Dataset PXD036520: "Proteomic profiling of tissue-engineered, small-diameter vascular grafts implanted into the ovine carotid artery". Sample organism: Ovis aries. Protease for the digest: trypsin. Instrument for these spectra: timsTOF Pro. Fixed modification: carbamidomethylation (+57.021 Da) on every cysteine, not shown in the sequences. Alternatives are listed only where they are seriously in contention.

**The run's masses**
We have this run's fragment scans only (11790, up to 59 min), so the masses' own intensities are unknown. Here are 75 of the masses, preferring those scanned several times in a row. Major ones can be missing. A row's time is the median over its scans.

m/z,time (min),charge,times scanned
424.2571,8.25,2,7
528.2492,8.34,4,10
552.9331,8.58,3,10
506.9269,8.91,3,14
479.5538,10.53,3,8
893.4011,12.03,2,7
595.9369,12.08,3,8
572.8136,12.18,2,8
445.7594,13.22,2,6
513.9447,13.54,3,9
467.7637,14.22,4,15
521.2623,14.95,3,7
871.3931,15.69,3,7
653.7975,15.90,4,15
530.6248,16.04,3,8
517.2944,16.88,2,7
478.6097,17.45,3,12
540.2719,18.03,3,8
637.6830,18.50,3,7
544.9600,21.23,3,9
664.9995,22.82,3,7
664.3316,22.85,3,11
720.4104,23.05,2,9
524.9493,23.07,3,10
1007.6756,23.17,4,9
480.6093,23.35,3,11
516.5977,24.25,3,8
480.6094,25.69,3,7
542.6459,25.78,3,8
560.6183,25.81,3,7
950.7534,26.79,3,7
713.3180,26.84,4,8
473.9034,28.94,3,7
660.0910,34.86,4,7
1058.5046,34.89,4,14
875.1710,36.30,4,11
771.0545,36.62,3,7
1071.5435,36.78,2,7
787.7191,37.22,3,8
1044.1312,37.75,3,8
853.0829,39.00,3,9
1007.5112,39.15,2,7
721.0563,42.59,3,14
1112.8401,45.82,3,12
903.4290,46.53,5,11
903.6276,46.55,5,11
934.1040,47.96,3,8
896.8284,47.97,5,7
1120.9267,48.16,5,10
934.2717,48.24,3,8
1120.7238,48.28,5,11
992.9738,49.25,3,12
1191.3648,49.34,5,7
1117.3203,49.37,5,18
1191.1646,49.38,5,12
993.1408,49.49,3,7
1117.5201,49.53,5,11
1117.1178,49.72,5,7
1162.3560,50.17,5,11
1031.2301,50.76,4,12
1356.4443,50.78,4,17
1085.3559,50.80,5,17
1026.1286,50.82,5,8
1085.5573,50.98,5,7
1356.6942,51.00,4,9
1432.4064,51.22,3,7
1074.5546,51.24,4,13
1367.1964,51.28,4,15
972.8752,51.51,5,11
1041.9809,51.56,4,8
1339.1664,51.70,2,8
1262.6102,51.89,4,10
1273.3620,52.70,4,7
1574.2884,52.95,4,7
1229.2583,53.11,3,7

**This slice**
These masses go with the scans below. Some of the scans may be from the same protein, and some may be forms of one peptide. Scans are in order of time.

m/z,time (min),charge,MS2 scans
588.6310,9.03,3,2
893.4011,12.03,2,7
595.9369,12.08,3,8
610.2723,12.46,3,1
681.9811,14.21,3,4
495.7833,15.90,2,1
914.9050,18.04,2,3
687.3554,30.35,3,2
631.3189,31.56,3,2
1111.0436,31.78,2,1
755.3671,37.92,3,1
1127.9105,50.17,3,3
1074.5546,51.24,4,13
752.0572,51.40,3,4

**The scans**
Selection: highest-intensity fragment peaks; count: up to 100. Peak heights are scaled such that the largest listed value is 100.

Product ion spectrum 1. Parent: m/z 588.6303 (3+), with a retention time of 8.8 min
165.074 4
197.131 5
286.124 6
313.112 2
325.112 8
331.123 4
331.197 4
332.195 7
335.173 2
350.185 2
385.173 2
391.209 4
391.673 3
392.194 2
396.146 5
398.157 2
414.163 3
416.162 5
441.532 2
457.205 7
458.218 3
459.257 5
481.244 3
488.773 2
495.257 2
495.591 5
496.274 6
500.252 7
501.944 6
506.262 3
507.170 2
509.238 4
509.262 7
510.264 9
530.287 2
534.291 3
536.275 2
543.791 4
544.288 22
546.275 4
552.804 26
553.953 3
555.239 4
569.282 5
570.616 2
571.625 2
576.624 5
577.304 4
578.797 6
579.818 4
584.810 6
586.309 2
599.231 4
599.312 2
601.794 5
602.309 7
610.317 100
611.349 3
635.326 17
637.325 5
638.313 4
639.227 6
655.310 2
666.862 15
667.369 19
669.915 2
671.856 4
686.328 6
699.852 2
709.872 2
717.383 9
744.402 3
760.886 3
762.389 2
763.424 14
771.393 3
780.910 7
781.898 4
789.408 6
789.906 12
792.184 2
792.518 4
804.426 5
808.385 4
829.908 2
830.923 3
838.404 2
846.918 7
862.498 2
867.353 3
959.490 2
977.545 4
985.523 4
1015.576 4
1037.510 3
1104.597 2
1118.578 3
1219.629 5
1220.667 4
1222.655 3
Sequences that fit:
- ADGSTIN(deam)QNVKTTQASK (confidence 0.99)
Protein: Ig-like domain-containing protein (JEQ12_007521, A0A836CU14)
Annotation:
313.112: b4-H2O+
331.123: b4+
331.197: int(KTT)
414.163: b5-H2O+
457.205: int(N(deam)QNV)
459.257: int(KTTQ)
488.773: y9++
534.291: y5+
543.791: y10-H2O++
544.288: y10-NH3++
552.804: y10++
601.794: y11-NH3++
610.317: y11++
635.326: y6+
666.862: y12++
667.369: y12++ isotope
717.383: y13++
760.886: y14++
763.424: y7+
789.408: y15++
838.404: y16-NH3++
846.918: y16++
862.498: y8+
1104.597: y10+
1219.629: y11+

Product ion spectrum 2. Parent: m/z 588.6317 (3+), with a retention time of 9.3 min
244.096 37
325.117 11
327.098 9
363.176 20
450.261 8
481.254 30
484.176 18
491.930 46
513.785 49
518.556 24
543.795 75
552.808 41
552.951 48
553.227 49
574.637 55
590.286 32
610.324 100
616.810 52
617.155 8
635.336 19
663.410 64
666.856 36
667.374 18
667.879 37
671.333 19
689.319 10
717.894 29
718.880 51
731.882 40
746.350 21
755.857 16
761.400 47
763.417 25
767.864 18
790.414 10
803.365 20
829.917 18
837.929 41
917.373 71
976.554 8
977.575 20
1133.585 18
The same precursor as scan 1 and at about the same time. The peaks in common include scan 1's y6+, y7+, y10++, y11++ and y12++.
Sequences that fit:
- ADGSTIN(deam)QNVKTTQASK (confidence 0.50)
Protein: Ig-like domain-containing protein (JEQ12_007521, A0A836CU14), if the peptide is right
Annotation:
244.096: b3+
543.795: y10-H2O++
552.808: y10++
610.324: y11++
635.336: y6+
666.856: y12++
763.417: y7+
837.929: y16-H2O++
976.554: y9+

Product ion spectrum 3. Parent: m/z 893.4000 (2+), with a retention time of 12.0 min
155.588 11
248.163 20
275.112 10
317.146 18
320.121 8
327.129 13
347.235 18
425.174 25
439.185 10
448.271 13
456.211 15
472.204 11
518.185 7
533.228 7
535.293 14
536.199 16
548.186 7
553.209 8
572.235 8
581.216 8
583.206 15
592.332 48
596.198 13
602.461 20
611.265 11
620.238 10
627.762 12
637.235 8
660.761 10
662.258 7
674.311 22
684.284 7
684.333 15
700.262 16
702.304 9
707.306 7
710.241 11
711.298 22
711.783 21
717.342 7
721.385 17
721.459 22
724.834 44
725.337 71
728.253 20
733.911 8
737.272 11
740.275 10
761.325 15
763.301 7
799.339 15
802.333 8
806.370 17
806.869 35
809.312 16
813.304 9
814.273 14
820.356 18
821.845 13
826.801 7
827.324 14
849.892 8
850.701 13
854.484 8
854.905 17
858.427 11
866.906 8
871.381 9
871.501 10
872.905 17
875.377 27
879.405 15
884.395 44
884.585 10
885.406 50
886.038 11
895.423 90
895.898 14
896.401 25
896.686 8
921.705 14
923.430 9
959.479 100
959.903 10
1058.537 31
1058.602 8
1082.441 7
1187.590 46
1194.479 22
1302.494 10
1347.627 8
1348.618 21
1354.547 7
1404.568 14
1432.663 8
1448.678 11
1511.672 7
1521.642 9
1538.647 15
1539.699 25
Sequences that fit:
- SSYTCEVTHEGSTVTK (confidence 0.99)
Protein: Ig-like domain-containing protein (JEQ12_007521, A0A836CU14)
Annotation:
248.163: y2+
320.121: b3-H2O+
347.235: y3+
439.185: b4+
448.271: y4+
533.228: b9++
592.332: y6+
660.761: b12-H2O++
674.311: y12++
700.262: a6+
710.241: b6-H2O+
711.298: b13-H2O++
721.385: y7+
724.834: y13++
725.337: y13++ isotope
728.253: b6+
806.370: y14++
809.312: b7-H2O+
820.356: b15++
827.324: b7+
849.892: y15++
858.427: y8+
884.395: precursor-H2O++
959.479: y9+
1058.537: y10+
1187.590: y11+
1194.479: b10+
1347.627: y12+
1448.678: y13+
1538.647: b14+

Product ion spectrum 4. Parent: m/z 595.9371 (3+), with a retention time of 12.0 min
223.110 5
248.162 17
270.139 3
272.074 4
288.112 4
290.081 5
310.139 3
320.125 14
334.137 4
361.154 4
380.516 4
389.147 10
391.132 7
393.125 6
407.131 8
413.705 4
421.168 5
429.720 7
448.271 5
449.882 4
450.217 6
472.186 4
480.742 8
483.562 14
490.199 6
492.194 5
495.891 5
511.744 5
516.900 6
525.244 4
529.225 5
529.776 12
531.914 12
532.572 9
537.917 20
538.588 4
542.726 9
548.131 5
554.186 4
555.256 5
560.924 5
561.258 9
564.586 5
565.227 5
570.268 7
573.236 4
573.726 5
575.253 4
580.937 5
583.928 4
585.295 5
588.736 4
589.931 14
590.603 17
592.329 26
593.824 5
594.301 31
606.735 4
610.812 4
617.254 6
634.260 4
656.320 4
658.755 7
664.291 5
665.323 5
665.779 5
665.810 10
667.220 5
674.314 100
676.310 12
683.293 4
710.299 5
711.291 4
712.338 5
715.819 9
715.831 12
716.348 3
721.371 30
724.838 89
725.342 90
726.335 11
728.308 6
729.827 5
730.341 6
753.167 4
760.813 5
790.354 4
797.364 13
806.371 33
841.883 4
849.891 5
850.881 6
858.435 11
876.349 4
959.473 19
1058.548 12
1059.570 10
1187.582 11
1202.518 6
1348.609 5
The same neutral mass as scan 3, at another charge and at about the same time. Recurring here: scan 3's y8+, y9+, y10+, y11+, y12++, y13++, y14++ and y15++.
Sequences that fit:
- SSYTCEVTHEGSTVTK (confidence 0.99)
Protein: Ig-like domain-containing protein (JEQ12_007521, A0A836CU14)
Annotation:
248.162: y2+
290.081: int(CE)
310.139: a3+
320.125: b3-H2O+
389.147: int(CEV)
421.168: b4-H2O+
429.720: y8++
448.271: y4+
483.562: y13+++
490.199: int(TCEV)
529.776: y10++
537.917: y14+++
585.295: y11-H2O++
588.736: b10-H2O++
589.931: precursor-H2O+++
592.329: y6+
594.301: y11++
674.314: y12++
711.291: b13-H2O++
715.831: y13-H2O++
721.371: y7+
724.838: y13++
725.342: y13++ isotope
760.813: b14-H2O++
797.364: y14-H2O++
806.371: y14++
849.891: y15++
858.435: y8+
959.473: y9+
1058.548: y10+
1187.582: y11+

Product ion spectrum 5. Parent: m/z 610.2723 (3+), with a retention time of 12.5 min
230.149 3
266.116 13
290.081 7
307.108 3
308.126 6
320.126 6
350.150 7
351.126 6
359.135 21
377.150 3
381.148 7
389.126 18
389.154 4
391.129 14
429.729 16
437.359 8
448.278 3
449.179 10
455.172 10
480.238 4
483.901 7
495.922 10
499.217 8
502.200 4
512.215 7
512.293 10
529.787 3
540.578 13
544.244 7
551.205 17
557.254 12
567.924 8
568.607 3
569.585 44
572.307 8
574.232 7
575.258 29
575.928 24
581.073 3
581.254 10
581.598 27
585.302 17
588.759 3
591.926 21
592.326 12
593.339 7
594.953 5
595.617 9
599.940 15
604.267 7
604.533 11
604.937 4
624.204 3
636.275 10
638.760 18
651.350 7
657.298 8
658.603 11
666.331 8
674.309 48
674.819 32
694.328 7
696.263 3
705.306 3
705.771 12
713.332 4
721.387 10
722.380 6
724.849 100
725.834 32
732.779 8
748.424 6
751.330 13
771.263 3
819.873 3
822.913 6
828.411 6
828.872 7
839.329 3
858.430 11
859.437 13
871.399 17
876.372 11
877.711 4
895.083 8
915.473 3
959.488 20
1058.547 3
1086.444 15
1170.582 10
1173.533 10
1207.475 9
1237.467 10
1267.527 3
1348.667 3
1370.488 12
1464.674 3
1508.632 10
Sequences that fit:
- (carb)-SSYTCEVTHEGSTVTK (confidence 0.35)
Protein: Ig-like domain-containing protein (JEQ12_007521, A0A836CU14), if the peptide is right
Annotation:
230.149: y2-H2O+
381.148: b3+
391.129: int(TCE)
448.278: y4+
480.238: y9++
529.787: y10++
585.302: y11-H2O++
592.326: y6+
604.267: precursor-H2O+++
624.204: b5-H2O+
638.760: b11-H2O++
674.309: y12++
724.849: y13++
732.779: b13-H2O++
771.263: b6+
858.430: y8+
959.488: y9+
1058.547: y10+
1170.582: y11-NH3+
1237.467: b10+

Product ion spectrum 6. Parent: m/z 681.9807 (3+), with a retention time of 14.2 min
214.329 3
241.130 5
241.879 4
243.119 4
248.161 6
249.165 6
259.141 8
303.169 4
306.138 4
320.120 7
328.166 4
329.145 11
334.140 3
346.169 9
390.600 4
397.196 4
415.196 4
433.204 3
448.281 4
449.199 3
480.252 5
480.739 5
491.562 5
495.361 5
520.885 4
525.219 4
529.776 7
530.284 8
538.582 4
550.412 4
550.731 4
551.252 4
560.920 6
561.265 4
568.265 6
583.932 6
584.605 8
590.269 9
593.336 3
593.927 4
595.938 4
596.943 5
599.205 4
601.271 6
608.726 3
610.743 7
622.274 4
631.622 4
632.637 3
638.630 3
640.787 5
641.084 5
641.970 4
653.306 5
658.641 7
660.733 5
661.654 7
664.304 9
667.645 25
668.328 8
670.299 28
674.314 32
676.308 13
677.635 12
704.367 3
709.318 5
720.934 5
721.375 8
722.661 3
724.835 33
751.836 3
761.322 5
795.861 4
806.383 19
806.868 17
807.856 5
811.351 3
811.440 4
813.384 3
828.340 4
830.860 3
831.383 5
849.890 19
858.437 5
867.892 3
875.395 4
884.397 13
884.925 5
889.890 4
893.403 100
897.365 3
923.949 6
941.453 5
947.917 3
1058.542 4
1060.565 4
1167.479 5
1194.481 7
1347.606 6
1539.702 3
Compared with scan 4, this peptide measures about 258.13 Da heavier. The peaks in common include scan 4's y7+, y8+, y10+, y10++, y12++, y13++, y14++ and y15++.
Sequences that fit:
- SK(carb)SSYTCEVTHEGSTVTK (confidence 0.65)
- (carb)-SKSSYTCEVTHEGSTVTK (confidence 0.25)
The site of the modification is ambiguous.
Protein: Ig-like domain-containing protein (JEQ12_007521, A0A836CU14)
Annotation, taking the likeliest candidate:
241.130: b2-H2O+
248.161: y2+
259.141: b2+
328.166: b3-H2O+
329.145: b3-NH3+
346.169: b3+
415.196: b4-H2O+
433.204: b4+
448.281: y4+
480.252: y9++
529.776: y10++
595.938: y16+++
674.314: y12++
676.308: precursor-NH3+++
721.375: y7+
724.835: y13++
806.383: y14++
849.890: y15++
858.437: y8+
884.397: y16-H2O++
889.890: b16-H2O++
893.403: y16++
941.453: y9-H2O+
1058.542: y10+
1347.606: y12+

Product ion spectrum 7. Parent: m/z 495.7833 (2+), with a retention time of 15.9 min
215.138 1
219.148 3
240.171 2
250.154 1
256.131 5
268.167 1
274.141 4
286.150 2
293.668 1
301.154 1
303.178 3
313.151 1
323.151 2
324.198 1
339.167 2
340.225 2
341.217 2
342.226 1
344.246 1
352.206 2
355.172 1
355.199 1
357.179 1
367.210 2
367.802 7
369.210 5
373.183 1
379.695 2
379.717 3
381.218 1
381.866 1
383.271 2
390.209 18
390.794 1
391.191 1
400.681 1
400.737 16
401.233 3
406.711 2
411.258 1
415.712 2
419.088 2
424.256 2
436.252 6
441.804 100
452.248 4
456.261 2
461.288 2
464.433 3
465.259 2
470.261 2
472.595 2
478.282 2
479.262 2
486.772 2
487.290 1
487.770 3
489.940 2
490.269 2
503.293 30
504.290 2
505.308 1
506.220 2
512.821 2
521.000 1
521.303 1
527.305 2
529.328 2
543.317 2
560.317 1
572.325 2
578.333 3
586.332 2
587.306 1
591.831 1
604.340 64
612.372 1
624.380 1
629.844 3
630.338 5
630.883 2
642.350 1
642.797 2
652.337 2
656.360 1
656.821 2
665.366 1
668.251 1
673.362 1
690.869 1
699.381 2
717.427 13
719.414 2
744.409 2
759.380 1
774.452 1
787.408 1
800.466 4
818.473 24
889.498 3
Sequences that fit:
- TATLTISGAR (confidence 0.99)
Protein: Ig-like domain-containing protein (JEQ12_007521, A0A836CU14)
Annotation:
215.138: int(TL)
256.131: b3-H2O+
274.141: b3+
286.150: y3-NH3+
293.668: y6-H2O++
303.178: y3+
369.210: b4-H2O+
373.183: y4-NH3+
390.209: y4+
400.737: y8-H2O++
401.233: y8-NH3++
436.252: y9-H2O++
470.261: b5-H2O+
486.772: precursor-H2O++
503.293: y5+
586.332: y6-H2O+
604.340: y6+
717.427: y7+
800.466: y8-H2O+
818.473: y8+

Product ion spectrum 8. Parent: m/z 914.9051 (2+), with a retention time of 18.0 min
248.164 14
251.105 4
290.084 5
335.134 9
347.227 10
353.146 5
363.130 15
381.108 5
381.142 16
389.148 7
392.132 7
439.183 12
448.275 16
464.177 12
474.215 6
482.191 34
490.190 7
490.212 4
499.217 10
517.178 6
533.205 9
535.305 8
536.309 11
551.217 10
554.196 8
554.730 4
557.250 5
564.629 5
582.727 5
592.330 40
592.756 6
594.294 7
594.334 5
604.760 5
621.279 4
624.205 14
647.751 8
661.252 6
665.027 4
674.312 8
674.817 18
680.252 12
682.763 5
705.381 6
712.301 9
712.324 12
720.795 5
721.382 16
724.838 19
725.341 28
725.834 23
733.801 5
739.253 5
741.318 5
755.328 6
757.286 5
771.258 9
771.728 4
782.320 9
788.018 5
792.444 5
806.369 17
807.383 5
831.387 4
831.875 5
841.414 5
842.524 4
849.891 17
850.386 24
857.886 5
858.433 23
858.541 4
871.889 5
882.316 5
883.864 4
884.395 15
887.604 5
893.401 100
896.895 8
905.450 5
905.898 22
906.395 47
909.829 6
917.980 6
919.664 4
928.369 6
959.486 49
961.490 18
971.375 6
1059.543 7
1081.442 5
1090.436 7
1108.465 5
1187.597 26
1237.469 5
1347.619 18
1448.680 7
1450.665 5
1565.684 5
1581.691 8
Relative to scan 4, the neutral mass is about 43.01 Da heavier. The peaks in common include scan 4's y8+, y9+, y11+, y11++, y12++, y13++, y14++ and y15++.
Sequences that fit:
- (carb)-SSYTCEVTHEGSTVTK (confidence 0.90)
Protein: Ig-like domain-containing protein (JEQ12_007521, A0A836CU14)
Annotation:
248.164: y2+
347.227: y3+
353.146: a3+
363.130: b3-H2O+
381.142: b3+
389.148: int(CEV)
448.275: y4+
464.177: b4-H2O+
482.191: b4+
535.305: y5+
554.730: b9++
592.330: y6+
594.294: y11++
624.205: b5-H2O+
647.751: b11++
674.312: y12++
721.382: y7+
724.838: y13++
725.341: y13++ isotope
771.258: b6+
782.320: b14-H2O++
806.369: y14++
841.414: y8-NH3+
849.891: y15++
850.386: y15++ isotope
858.433: y8+
905.898: precursor-H2O++
906.395: precursor-NH3++
959.486: y9+
971.375: b8+
1090.436: b9-H2O+
1187.597: y11+
1237.469: b10+
1347.619: y12+
1448.680: y13+

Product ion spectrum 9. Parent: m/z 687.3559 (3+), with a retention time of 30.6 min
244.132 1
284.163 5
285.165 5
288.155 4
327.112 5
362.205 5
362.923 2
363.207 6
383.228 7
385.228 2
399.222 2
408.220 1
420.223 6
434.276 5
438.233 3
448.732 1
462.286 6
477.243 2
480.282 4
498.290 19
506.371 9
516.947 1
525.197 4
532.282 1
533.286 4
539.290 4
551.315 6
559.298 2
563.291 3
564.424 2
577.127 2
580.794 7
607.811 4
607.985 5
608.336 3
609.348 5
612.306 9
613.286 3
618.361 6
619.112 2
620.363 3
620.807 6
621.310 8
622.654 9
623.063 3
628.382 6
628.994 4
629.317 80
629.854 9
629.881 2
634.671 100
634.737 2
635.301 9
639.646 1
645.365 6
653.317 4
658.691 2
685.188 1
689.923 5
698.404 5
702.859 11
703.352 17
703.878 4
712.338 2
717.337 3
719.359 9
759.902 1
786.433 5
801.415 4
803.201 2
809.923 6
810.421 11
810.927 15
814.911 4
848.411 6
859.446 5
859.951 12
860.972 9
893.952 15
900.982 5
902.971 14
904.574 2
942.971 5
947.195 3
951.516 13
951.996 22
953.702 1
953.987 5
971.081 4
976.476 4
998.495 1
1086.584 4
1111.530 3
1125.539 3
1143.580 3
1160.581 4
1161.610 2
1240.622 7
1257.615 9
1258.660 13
Sequences that fit:
- SAPSVTLFPPSKEELDTNK (confidence 0.99)
Protein: Ig-like domain-containing protein (JEQ12_007521, A0A836CU14)
Annotation:
244.132: y2-NH3+
284.163: int(PSV)
288.155: int(SVT)
362.205: y3+
498.290: int(PSVTL)
580.794: y10++
620.807: y11-NH3++
621.310: y11-NH3++ isotope
629.317: y11++
634.671: y17+++
645.365: int(PSVTLF)
702.859: y12++
719.359: y6+
801.415: y14-NH3++
809.923: y14++
810.421: y14++ isotope
810.927: y14++ 2nd isotope
848.411: y7+
859.446: y15++
893.952: y16-H2O++
902.971: y16++
942.971: y17-NH3++
976.476: y8+
1160.581: y10+
1240.622: y11-NH3+
1257.615: y11+

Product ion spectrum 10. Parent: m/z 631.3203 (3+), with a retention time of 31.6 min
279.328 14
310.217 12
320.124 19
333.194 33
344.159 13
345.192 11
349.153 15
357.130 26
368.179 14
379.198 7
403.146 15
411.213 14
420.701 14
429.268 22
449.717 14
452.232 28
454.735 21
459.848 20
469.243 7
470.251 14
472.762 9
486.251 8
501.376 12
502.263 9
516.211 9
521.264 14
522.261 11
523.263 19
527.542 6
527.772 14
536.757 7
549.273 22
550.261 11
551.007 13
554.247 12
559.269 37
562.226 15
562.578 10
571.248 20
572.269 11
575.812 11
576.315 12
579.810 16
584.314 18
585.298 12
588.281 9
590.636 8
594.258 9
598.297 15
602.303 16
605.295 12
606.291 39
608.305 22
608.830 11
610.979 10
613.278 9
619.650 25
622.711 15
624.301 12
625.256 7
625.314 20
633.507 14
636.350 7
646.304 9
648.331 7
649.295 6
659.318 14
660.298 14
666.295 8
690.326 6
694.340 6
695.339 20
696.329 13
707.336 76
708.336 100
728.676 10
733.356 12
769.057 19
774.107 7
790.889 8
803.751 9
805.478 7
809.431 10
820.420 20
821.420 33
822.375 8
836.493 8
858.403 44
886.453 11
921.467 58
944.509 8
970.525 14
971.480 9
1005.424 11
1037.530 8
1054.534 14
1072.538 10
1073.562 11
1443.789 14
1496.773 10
Sequences that fit:
- SKYAASSYLTLTGSEWK (confidence 0.99)
Protein: Ig-like domain-containing protein (JEQ12_007521, A0A836CU14)
Annotation:
333.194: y2+
379.198: b3+
420.701: b8-H2O++
429.268: int(LTLT)
452.232: y8-H2O++
486.251: b9++
521.264: b5+
527.772: b10-H2O++
549.273: y4+
584.314: b11-H2O++
588.281: y5-H2O+
606.291: y5+
608.305: b6+
625.314: precursor-H2O+++
695.339: b7+
707.336: y6+
820.420: y7+
858.403: b8+
921.467: y8+
971.480: b9+
1054.534: b10-H2O+
1072.538: b10+

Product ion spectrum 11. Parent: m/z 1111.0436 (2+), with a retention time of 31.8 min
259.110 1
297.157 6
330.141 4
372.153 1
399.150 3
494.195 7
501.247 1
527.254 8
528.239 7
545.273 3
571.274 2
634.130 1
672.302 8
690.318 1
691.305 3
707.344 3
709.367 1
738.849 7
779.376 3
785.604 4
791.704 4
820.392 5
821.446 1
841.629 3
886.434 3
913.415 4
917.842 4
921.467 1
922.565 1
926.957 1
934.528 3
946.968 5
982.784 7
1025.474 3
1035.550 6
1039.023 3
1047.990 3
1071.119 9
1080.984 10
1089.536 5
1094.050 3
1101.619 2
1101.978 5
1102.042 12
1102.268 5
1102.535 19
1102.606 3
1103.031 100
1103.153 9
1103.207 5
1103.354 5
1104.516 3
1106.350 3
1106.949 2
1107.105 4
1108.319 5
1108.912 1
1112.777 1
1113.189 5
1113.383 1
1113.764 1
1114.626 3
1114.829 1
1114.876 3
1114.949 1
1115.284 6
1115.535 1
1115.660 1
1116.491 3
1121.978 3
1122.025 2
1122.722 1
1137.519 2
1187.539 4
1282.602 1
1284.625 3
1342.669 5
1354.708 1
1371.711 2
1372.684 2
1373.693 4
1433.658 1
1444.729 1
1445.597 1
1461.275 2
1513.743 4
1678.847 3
Compared with scan 10, the neutral mass is about 329.13 Da heavier. Shared peaks include scan 10's y6+ and y8+. Moved by the same mass: that scan's b8+ to 1187.539 (b11+ here).
Sequences that fit:
- QSNSKYAASSYLTLTGSEWK (confidence 0.90)
Protein: Ig-like domain-containing protein (JEQ12_007521, A0A836CU14)
Annotation:
330.141: b3+
527.254: b5-H2O+
528.239: b5-NH3+
545.273: b5+
690.318: b6-H2O+
691.305: b6-NH3+
707.344: y6+
779.376: b7+
921.467: y8+
1102.042: precursor-H2O++
1102.535: precursor-NH3++
1187.539: b11+
1282.602: b12-H2O+
1284.625: y11+
1513.743: y14+

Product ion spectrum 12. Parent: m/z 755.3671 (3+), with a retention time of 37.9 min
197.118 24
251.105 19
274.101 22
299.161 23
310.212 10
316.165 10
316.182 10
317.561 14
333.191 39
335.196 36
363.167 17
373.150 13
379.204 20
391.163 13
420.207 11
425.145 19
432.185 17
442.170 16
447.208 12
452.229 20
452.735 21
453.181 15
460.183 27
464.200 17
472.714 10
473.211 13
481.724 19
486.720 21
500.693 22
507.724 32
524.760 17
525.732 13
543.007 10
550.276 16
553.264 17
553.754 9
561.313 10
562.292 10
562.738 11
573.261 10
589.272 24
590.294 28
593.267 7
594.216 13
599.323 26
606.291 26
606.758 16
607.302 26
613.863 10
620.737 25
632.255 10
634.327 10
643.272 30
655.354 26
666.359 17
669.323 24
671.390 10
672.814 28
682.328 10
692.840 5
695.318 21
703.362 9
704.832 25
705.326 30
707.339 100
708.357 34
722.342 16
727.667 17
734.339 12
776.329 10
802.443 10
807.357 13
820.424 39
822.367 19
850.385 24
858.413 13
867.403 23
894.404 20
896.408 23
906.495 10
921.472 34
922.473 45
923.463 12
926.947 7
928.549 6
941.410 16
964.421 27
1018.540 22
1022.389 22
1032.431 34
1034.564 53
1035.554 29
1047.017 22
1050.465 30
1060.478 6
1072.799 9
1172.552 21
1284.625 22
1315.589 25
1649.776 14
Compared with scan 11, the neutral mass is about 43.01 Da heavier. Shared peaks include scan 11's y6+, y8+ and y11+. Moved by the same mass: that scan's b3+ to 373.150, b7+ to 822.367.
Sequences that fit:
- (carb)-QSNSKYAASSYLTLTGSEWK (confidence 0.90)
Protein: Ig-like domain-containing protein (JEQ12_007521, A0A836CU14)
Annotation:
316.165: y2-NH3+
333.191: y2+
373.150: b3+
432.185: a4+
442.170: b4-H2O+
447.208: b8++
452.229: y8-H2O++
452.735: y8-H2O++ isotope
460.183: b4+
481.724: b9-H2O++
525.732: b10-NH3++
589.272: y5-NH3+
599.323: y10++
606.291: y5+
606.758: b11-H2O++
707.339: y6+
820.424: y7+
822.367: b7+
858.413: b16++
921.472: y8+
1034.564: y9+
1047.017: y19++
1050.465: b10-NH3+
1284.625: y11+

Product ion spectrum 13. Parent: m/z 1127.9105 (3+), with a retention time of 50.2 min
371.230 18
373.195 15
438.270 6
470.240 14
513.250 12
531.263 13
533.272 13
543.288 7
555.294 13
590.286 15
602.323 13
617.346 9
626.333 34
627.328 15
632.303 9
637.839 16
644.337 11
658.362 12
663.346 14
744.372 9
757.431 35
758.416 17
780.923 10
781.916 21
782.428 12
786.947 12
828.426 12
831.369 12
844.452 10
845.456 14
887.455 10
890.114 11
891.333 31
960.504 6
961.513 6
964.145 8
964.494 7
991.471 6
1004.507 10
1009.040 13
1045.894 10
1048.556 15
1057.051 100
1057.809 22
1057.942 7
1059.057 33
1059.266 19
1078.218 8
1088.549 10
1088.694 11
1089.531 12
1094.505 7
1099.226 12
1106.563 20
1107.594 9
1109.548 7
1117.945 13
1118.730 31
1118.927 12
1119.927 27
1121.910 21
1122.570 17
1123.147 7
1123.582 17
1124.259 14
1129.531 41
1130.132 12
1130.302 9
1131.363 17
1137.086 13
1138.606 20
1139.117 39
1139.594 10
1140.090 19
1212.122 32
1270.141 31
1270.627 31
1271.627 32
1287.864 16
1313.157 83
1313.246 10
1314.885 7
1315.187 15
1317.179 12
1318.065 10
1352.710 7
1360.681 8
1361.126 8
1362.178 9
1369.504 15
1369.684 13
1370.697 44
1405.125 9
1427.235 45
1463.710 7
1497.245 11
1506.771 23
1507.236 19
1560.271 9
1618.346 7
Sequences that fit:
- ATVVCLISDFYPGSVNVVWKADGSTINQNVK (confidence 0.90)
Protein: Ig-like domain-containing protein (JEQ12_007521, A0A836CU14)
Annotation:
371.230: b4+
513.250: b5-H2O+
531.263: b5+
602.323: y5+
626.333: b6-H2O+
637.839: y12++
644.337: b6+
757.431: b7+
844.452: b8+
960.504: y9+
961.513: y9+ isotope
1048.556: y20-NH3++
1057.051: y20++
1088.549: b10-H2O+
1106.563: b10+
1121.910: precursor-H2O+++
1129.531: y11-NH3+
1138.606: y21++
1139.117: y21++ isotope
1212.122: y22++
1313.157: y24++
1360.681: y25-H2O++
1369.684: y25++
1497.245: y27-H2O++
1560.271: b29-NH3++

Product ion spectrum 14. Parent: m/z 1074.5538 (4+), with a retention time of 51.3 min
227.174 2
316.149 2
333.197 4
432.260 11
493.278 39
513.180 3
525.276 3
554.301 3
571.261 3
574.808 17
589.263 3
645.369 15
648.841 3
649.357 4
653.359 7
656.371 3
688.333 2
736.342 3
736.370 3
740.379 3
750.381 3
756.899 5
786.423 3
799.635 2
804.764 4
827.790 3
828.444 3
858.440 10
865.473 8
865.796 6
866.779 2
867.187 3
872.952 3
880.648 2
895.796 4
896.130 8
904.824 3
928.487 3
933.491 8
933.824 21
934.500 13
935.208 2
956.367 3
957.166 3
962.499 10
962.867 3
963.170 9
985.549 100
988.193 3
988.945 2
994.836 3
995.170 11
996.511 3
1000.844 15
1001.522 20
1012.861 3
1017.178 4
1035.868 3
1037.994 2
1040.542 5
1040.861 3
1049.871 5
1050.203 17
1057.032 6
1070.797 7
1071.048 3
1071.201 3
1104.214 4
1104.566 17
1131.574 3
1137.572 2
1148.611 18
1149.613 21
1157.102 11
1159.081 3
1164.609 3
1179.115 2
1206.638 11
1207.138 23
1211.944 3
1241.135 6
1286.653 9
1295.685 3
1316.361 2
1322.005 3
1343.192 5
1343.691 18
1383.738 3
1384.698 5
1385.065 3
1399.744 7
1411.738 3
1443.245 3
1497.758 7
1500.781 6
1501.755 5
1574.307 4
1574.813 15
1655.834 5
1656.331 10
Sequences that fit:
- SAPSVTLFPPSKEELDTNKATVVCLISDFYPGSVNVVWK (confidence 0.90)
Protein: Ig-like domain-containing protein (JEQ12_007521, A0A836CU14)
Annotation:
227.174: int(LI)
316.149: int(ISD)
333.197: y2+
432.260: y3+
493.278: y9++
525.276: b6-H2O+
574.808: y10++
645.369: y5+
656.371: b7+
740.379: y13-H2O++
804.764: b23+++
895.796: b25+++
896.130: b25+++ isotope
933.491: b26+++
933.824: b26+++ isotope
962.499: b27+++
985.549: y9+
1000.844: b28+++
1049.871: b29+++
1050.203: b29+++ isotope
1057.032: b20++
1071.201: y28+++
1104.214: b30+++
1131.574: y10-NH3+
1148.611: y10+
1149.613: y10+ isotope
1157.102: b22++
1206.638: b23++
1207.138: b23++ isotope
1286.653: b24++
1295.685: y11+
1343.192: b25++
1399.744: b26++
1443.245: b27++
1497.758: y13+
1500.781: b28++
1574.307: b29++
1574.813: b29++ isotope
1655.834: b30++
1656.331: b30++ isotope

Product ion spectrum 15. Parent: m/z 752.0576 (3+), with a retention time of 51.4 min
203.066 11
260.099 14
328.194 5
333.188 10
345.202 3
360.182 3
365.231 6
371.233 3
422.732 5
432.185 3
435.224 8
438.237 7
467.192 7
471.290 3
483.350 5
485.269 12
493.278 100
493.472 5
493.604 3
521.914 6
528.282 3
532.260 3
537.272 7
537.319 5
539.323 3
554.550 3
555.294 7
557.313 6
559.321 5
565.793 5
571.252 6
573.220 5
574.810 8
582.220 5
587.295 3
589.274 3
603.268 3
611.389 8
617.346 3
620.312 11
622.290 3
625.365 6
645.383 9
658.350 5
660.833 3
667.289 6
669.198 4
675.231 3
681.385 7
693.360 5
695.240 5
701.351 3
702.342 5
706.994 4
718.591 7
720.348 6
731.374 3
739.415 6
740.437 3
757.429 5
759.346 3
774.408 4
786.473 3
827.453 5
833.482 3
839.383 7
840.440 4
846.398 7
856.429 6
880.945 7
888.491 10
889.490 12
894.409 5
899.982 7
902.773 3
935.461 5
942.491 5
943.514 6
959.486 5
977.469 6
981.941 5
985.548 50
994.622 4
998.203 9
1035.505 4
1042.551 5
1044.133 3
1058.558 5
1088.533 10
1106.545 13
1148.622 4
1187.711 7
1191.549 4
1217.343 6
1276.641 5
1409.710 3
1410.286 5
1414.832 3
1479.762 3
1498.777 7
Relative to scan 13, the neutral mass is about 1127.56 Da lighter. The peaks in common include scan 13's b4+, b7+ and b10+. Shifted by that mass, divided by the ion's charge: scan 13's y20++ to 493.278 (y9++ here).
Sequences that fit:
- ATVVCLISDFYPGSVNVVWK (confidence 0.90)
Protein: Ig-like domain-containing protein (JEQ12_007521, A0A836CU14)
Annotation:
333.188: y2+
371.233: b4+
493.278: y9++
565.793: y10-H2O++
574.810: y10++
645.383: y5+
739.415: b7-H2O+
757.429: b7+
888.491: y8+
959.486: b9+
985.548: y9+
1088.533: b10-H2O+
1106.545: b10+
1148.622: y10+

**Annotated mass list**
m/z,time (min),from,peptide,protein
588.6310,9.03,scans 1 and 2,ADGSTIN(deam)QNVKTTQASK,Ig-like domain-containing protein (A0A836CU14)
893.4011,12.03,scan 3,SSYTCEVTHEGSTVTK,Ig-like domain-containing protein (A0A836CU14)
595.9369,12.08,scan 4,SSYTCEVTHEGSTVTK,Ig-like domain-containing protein (A0A836CU14)
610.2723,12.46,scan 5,(carb)-SSYTCEVTHEGSTVTK (only a guess),"Ig-like domain-containing protein (A0A836CU14), if the peptide is right"
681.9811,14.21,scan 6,SK(carb)SSYTCEVTHEGSTVTK (site uncertain),Ig-like domain-containing protein (A0A836CU14)
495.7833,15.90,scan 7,TATLTISGAR,Ig-like domain-containing protein (A0A836CU14)
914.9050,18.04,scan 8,(carb)-SSYTCEVTHEGSTVTK,Ig-like domain-containing protein (A0A836CU14)
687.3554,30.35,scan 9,SAPSVTLFPPSKEELDTNK,Ig-like domain-containing protein (A0A836CU14)
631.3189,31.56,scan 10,SKYAASSYLTLTGSEWK,Ig-like domain-containing protein (A0A836CU14)
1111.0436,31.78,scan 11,QSNSKYAASSYLTLTGSEWK,Ig-like domain-containing protein (A0A836CU14)
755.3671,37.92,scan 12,(carb)-QSNSKYAASSYLTLTGSEWK,Ig-like domain-containing protein (A0A836CU14)
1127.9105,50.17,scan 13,ATVVCLISDFYPGSVNVVWKADGSTINQNVK,Ig-like domain-containing protein (A0A836CU14)
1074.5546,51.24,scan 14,SAPSVTLFPPSKEELDTNKATVVCLISDFYPGSVNVVWK,Ig-like domain-containing protein (A0A836CU14)
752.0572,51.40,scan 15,ATVVCLISDFYPGSVNVVWK,Ig-like domain-containing protein (A0A836CU14)

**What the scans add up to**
- Scans 1, 3, 4, 6, 7, 8, 9, 10, 11, 12, 13, 14 and 15: 10 peptides of Ig-like domain-containing protein (JEQ12_007521, A0A836CU14). These scans cover residues 88-97 and 354-447 of its 455 residues. Scans 2 and 5 may belong here too.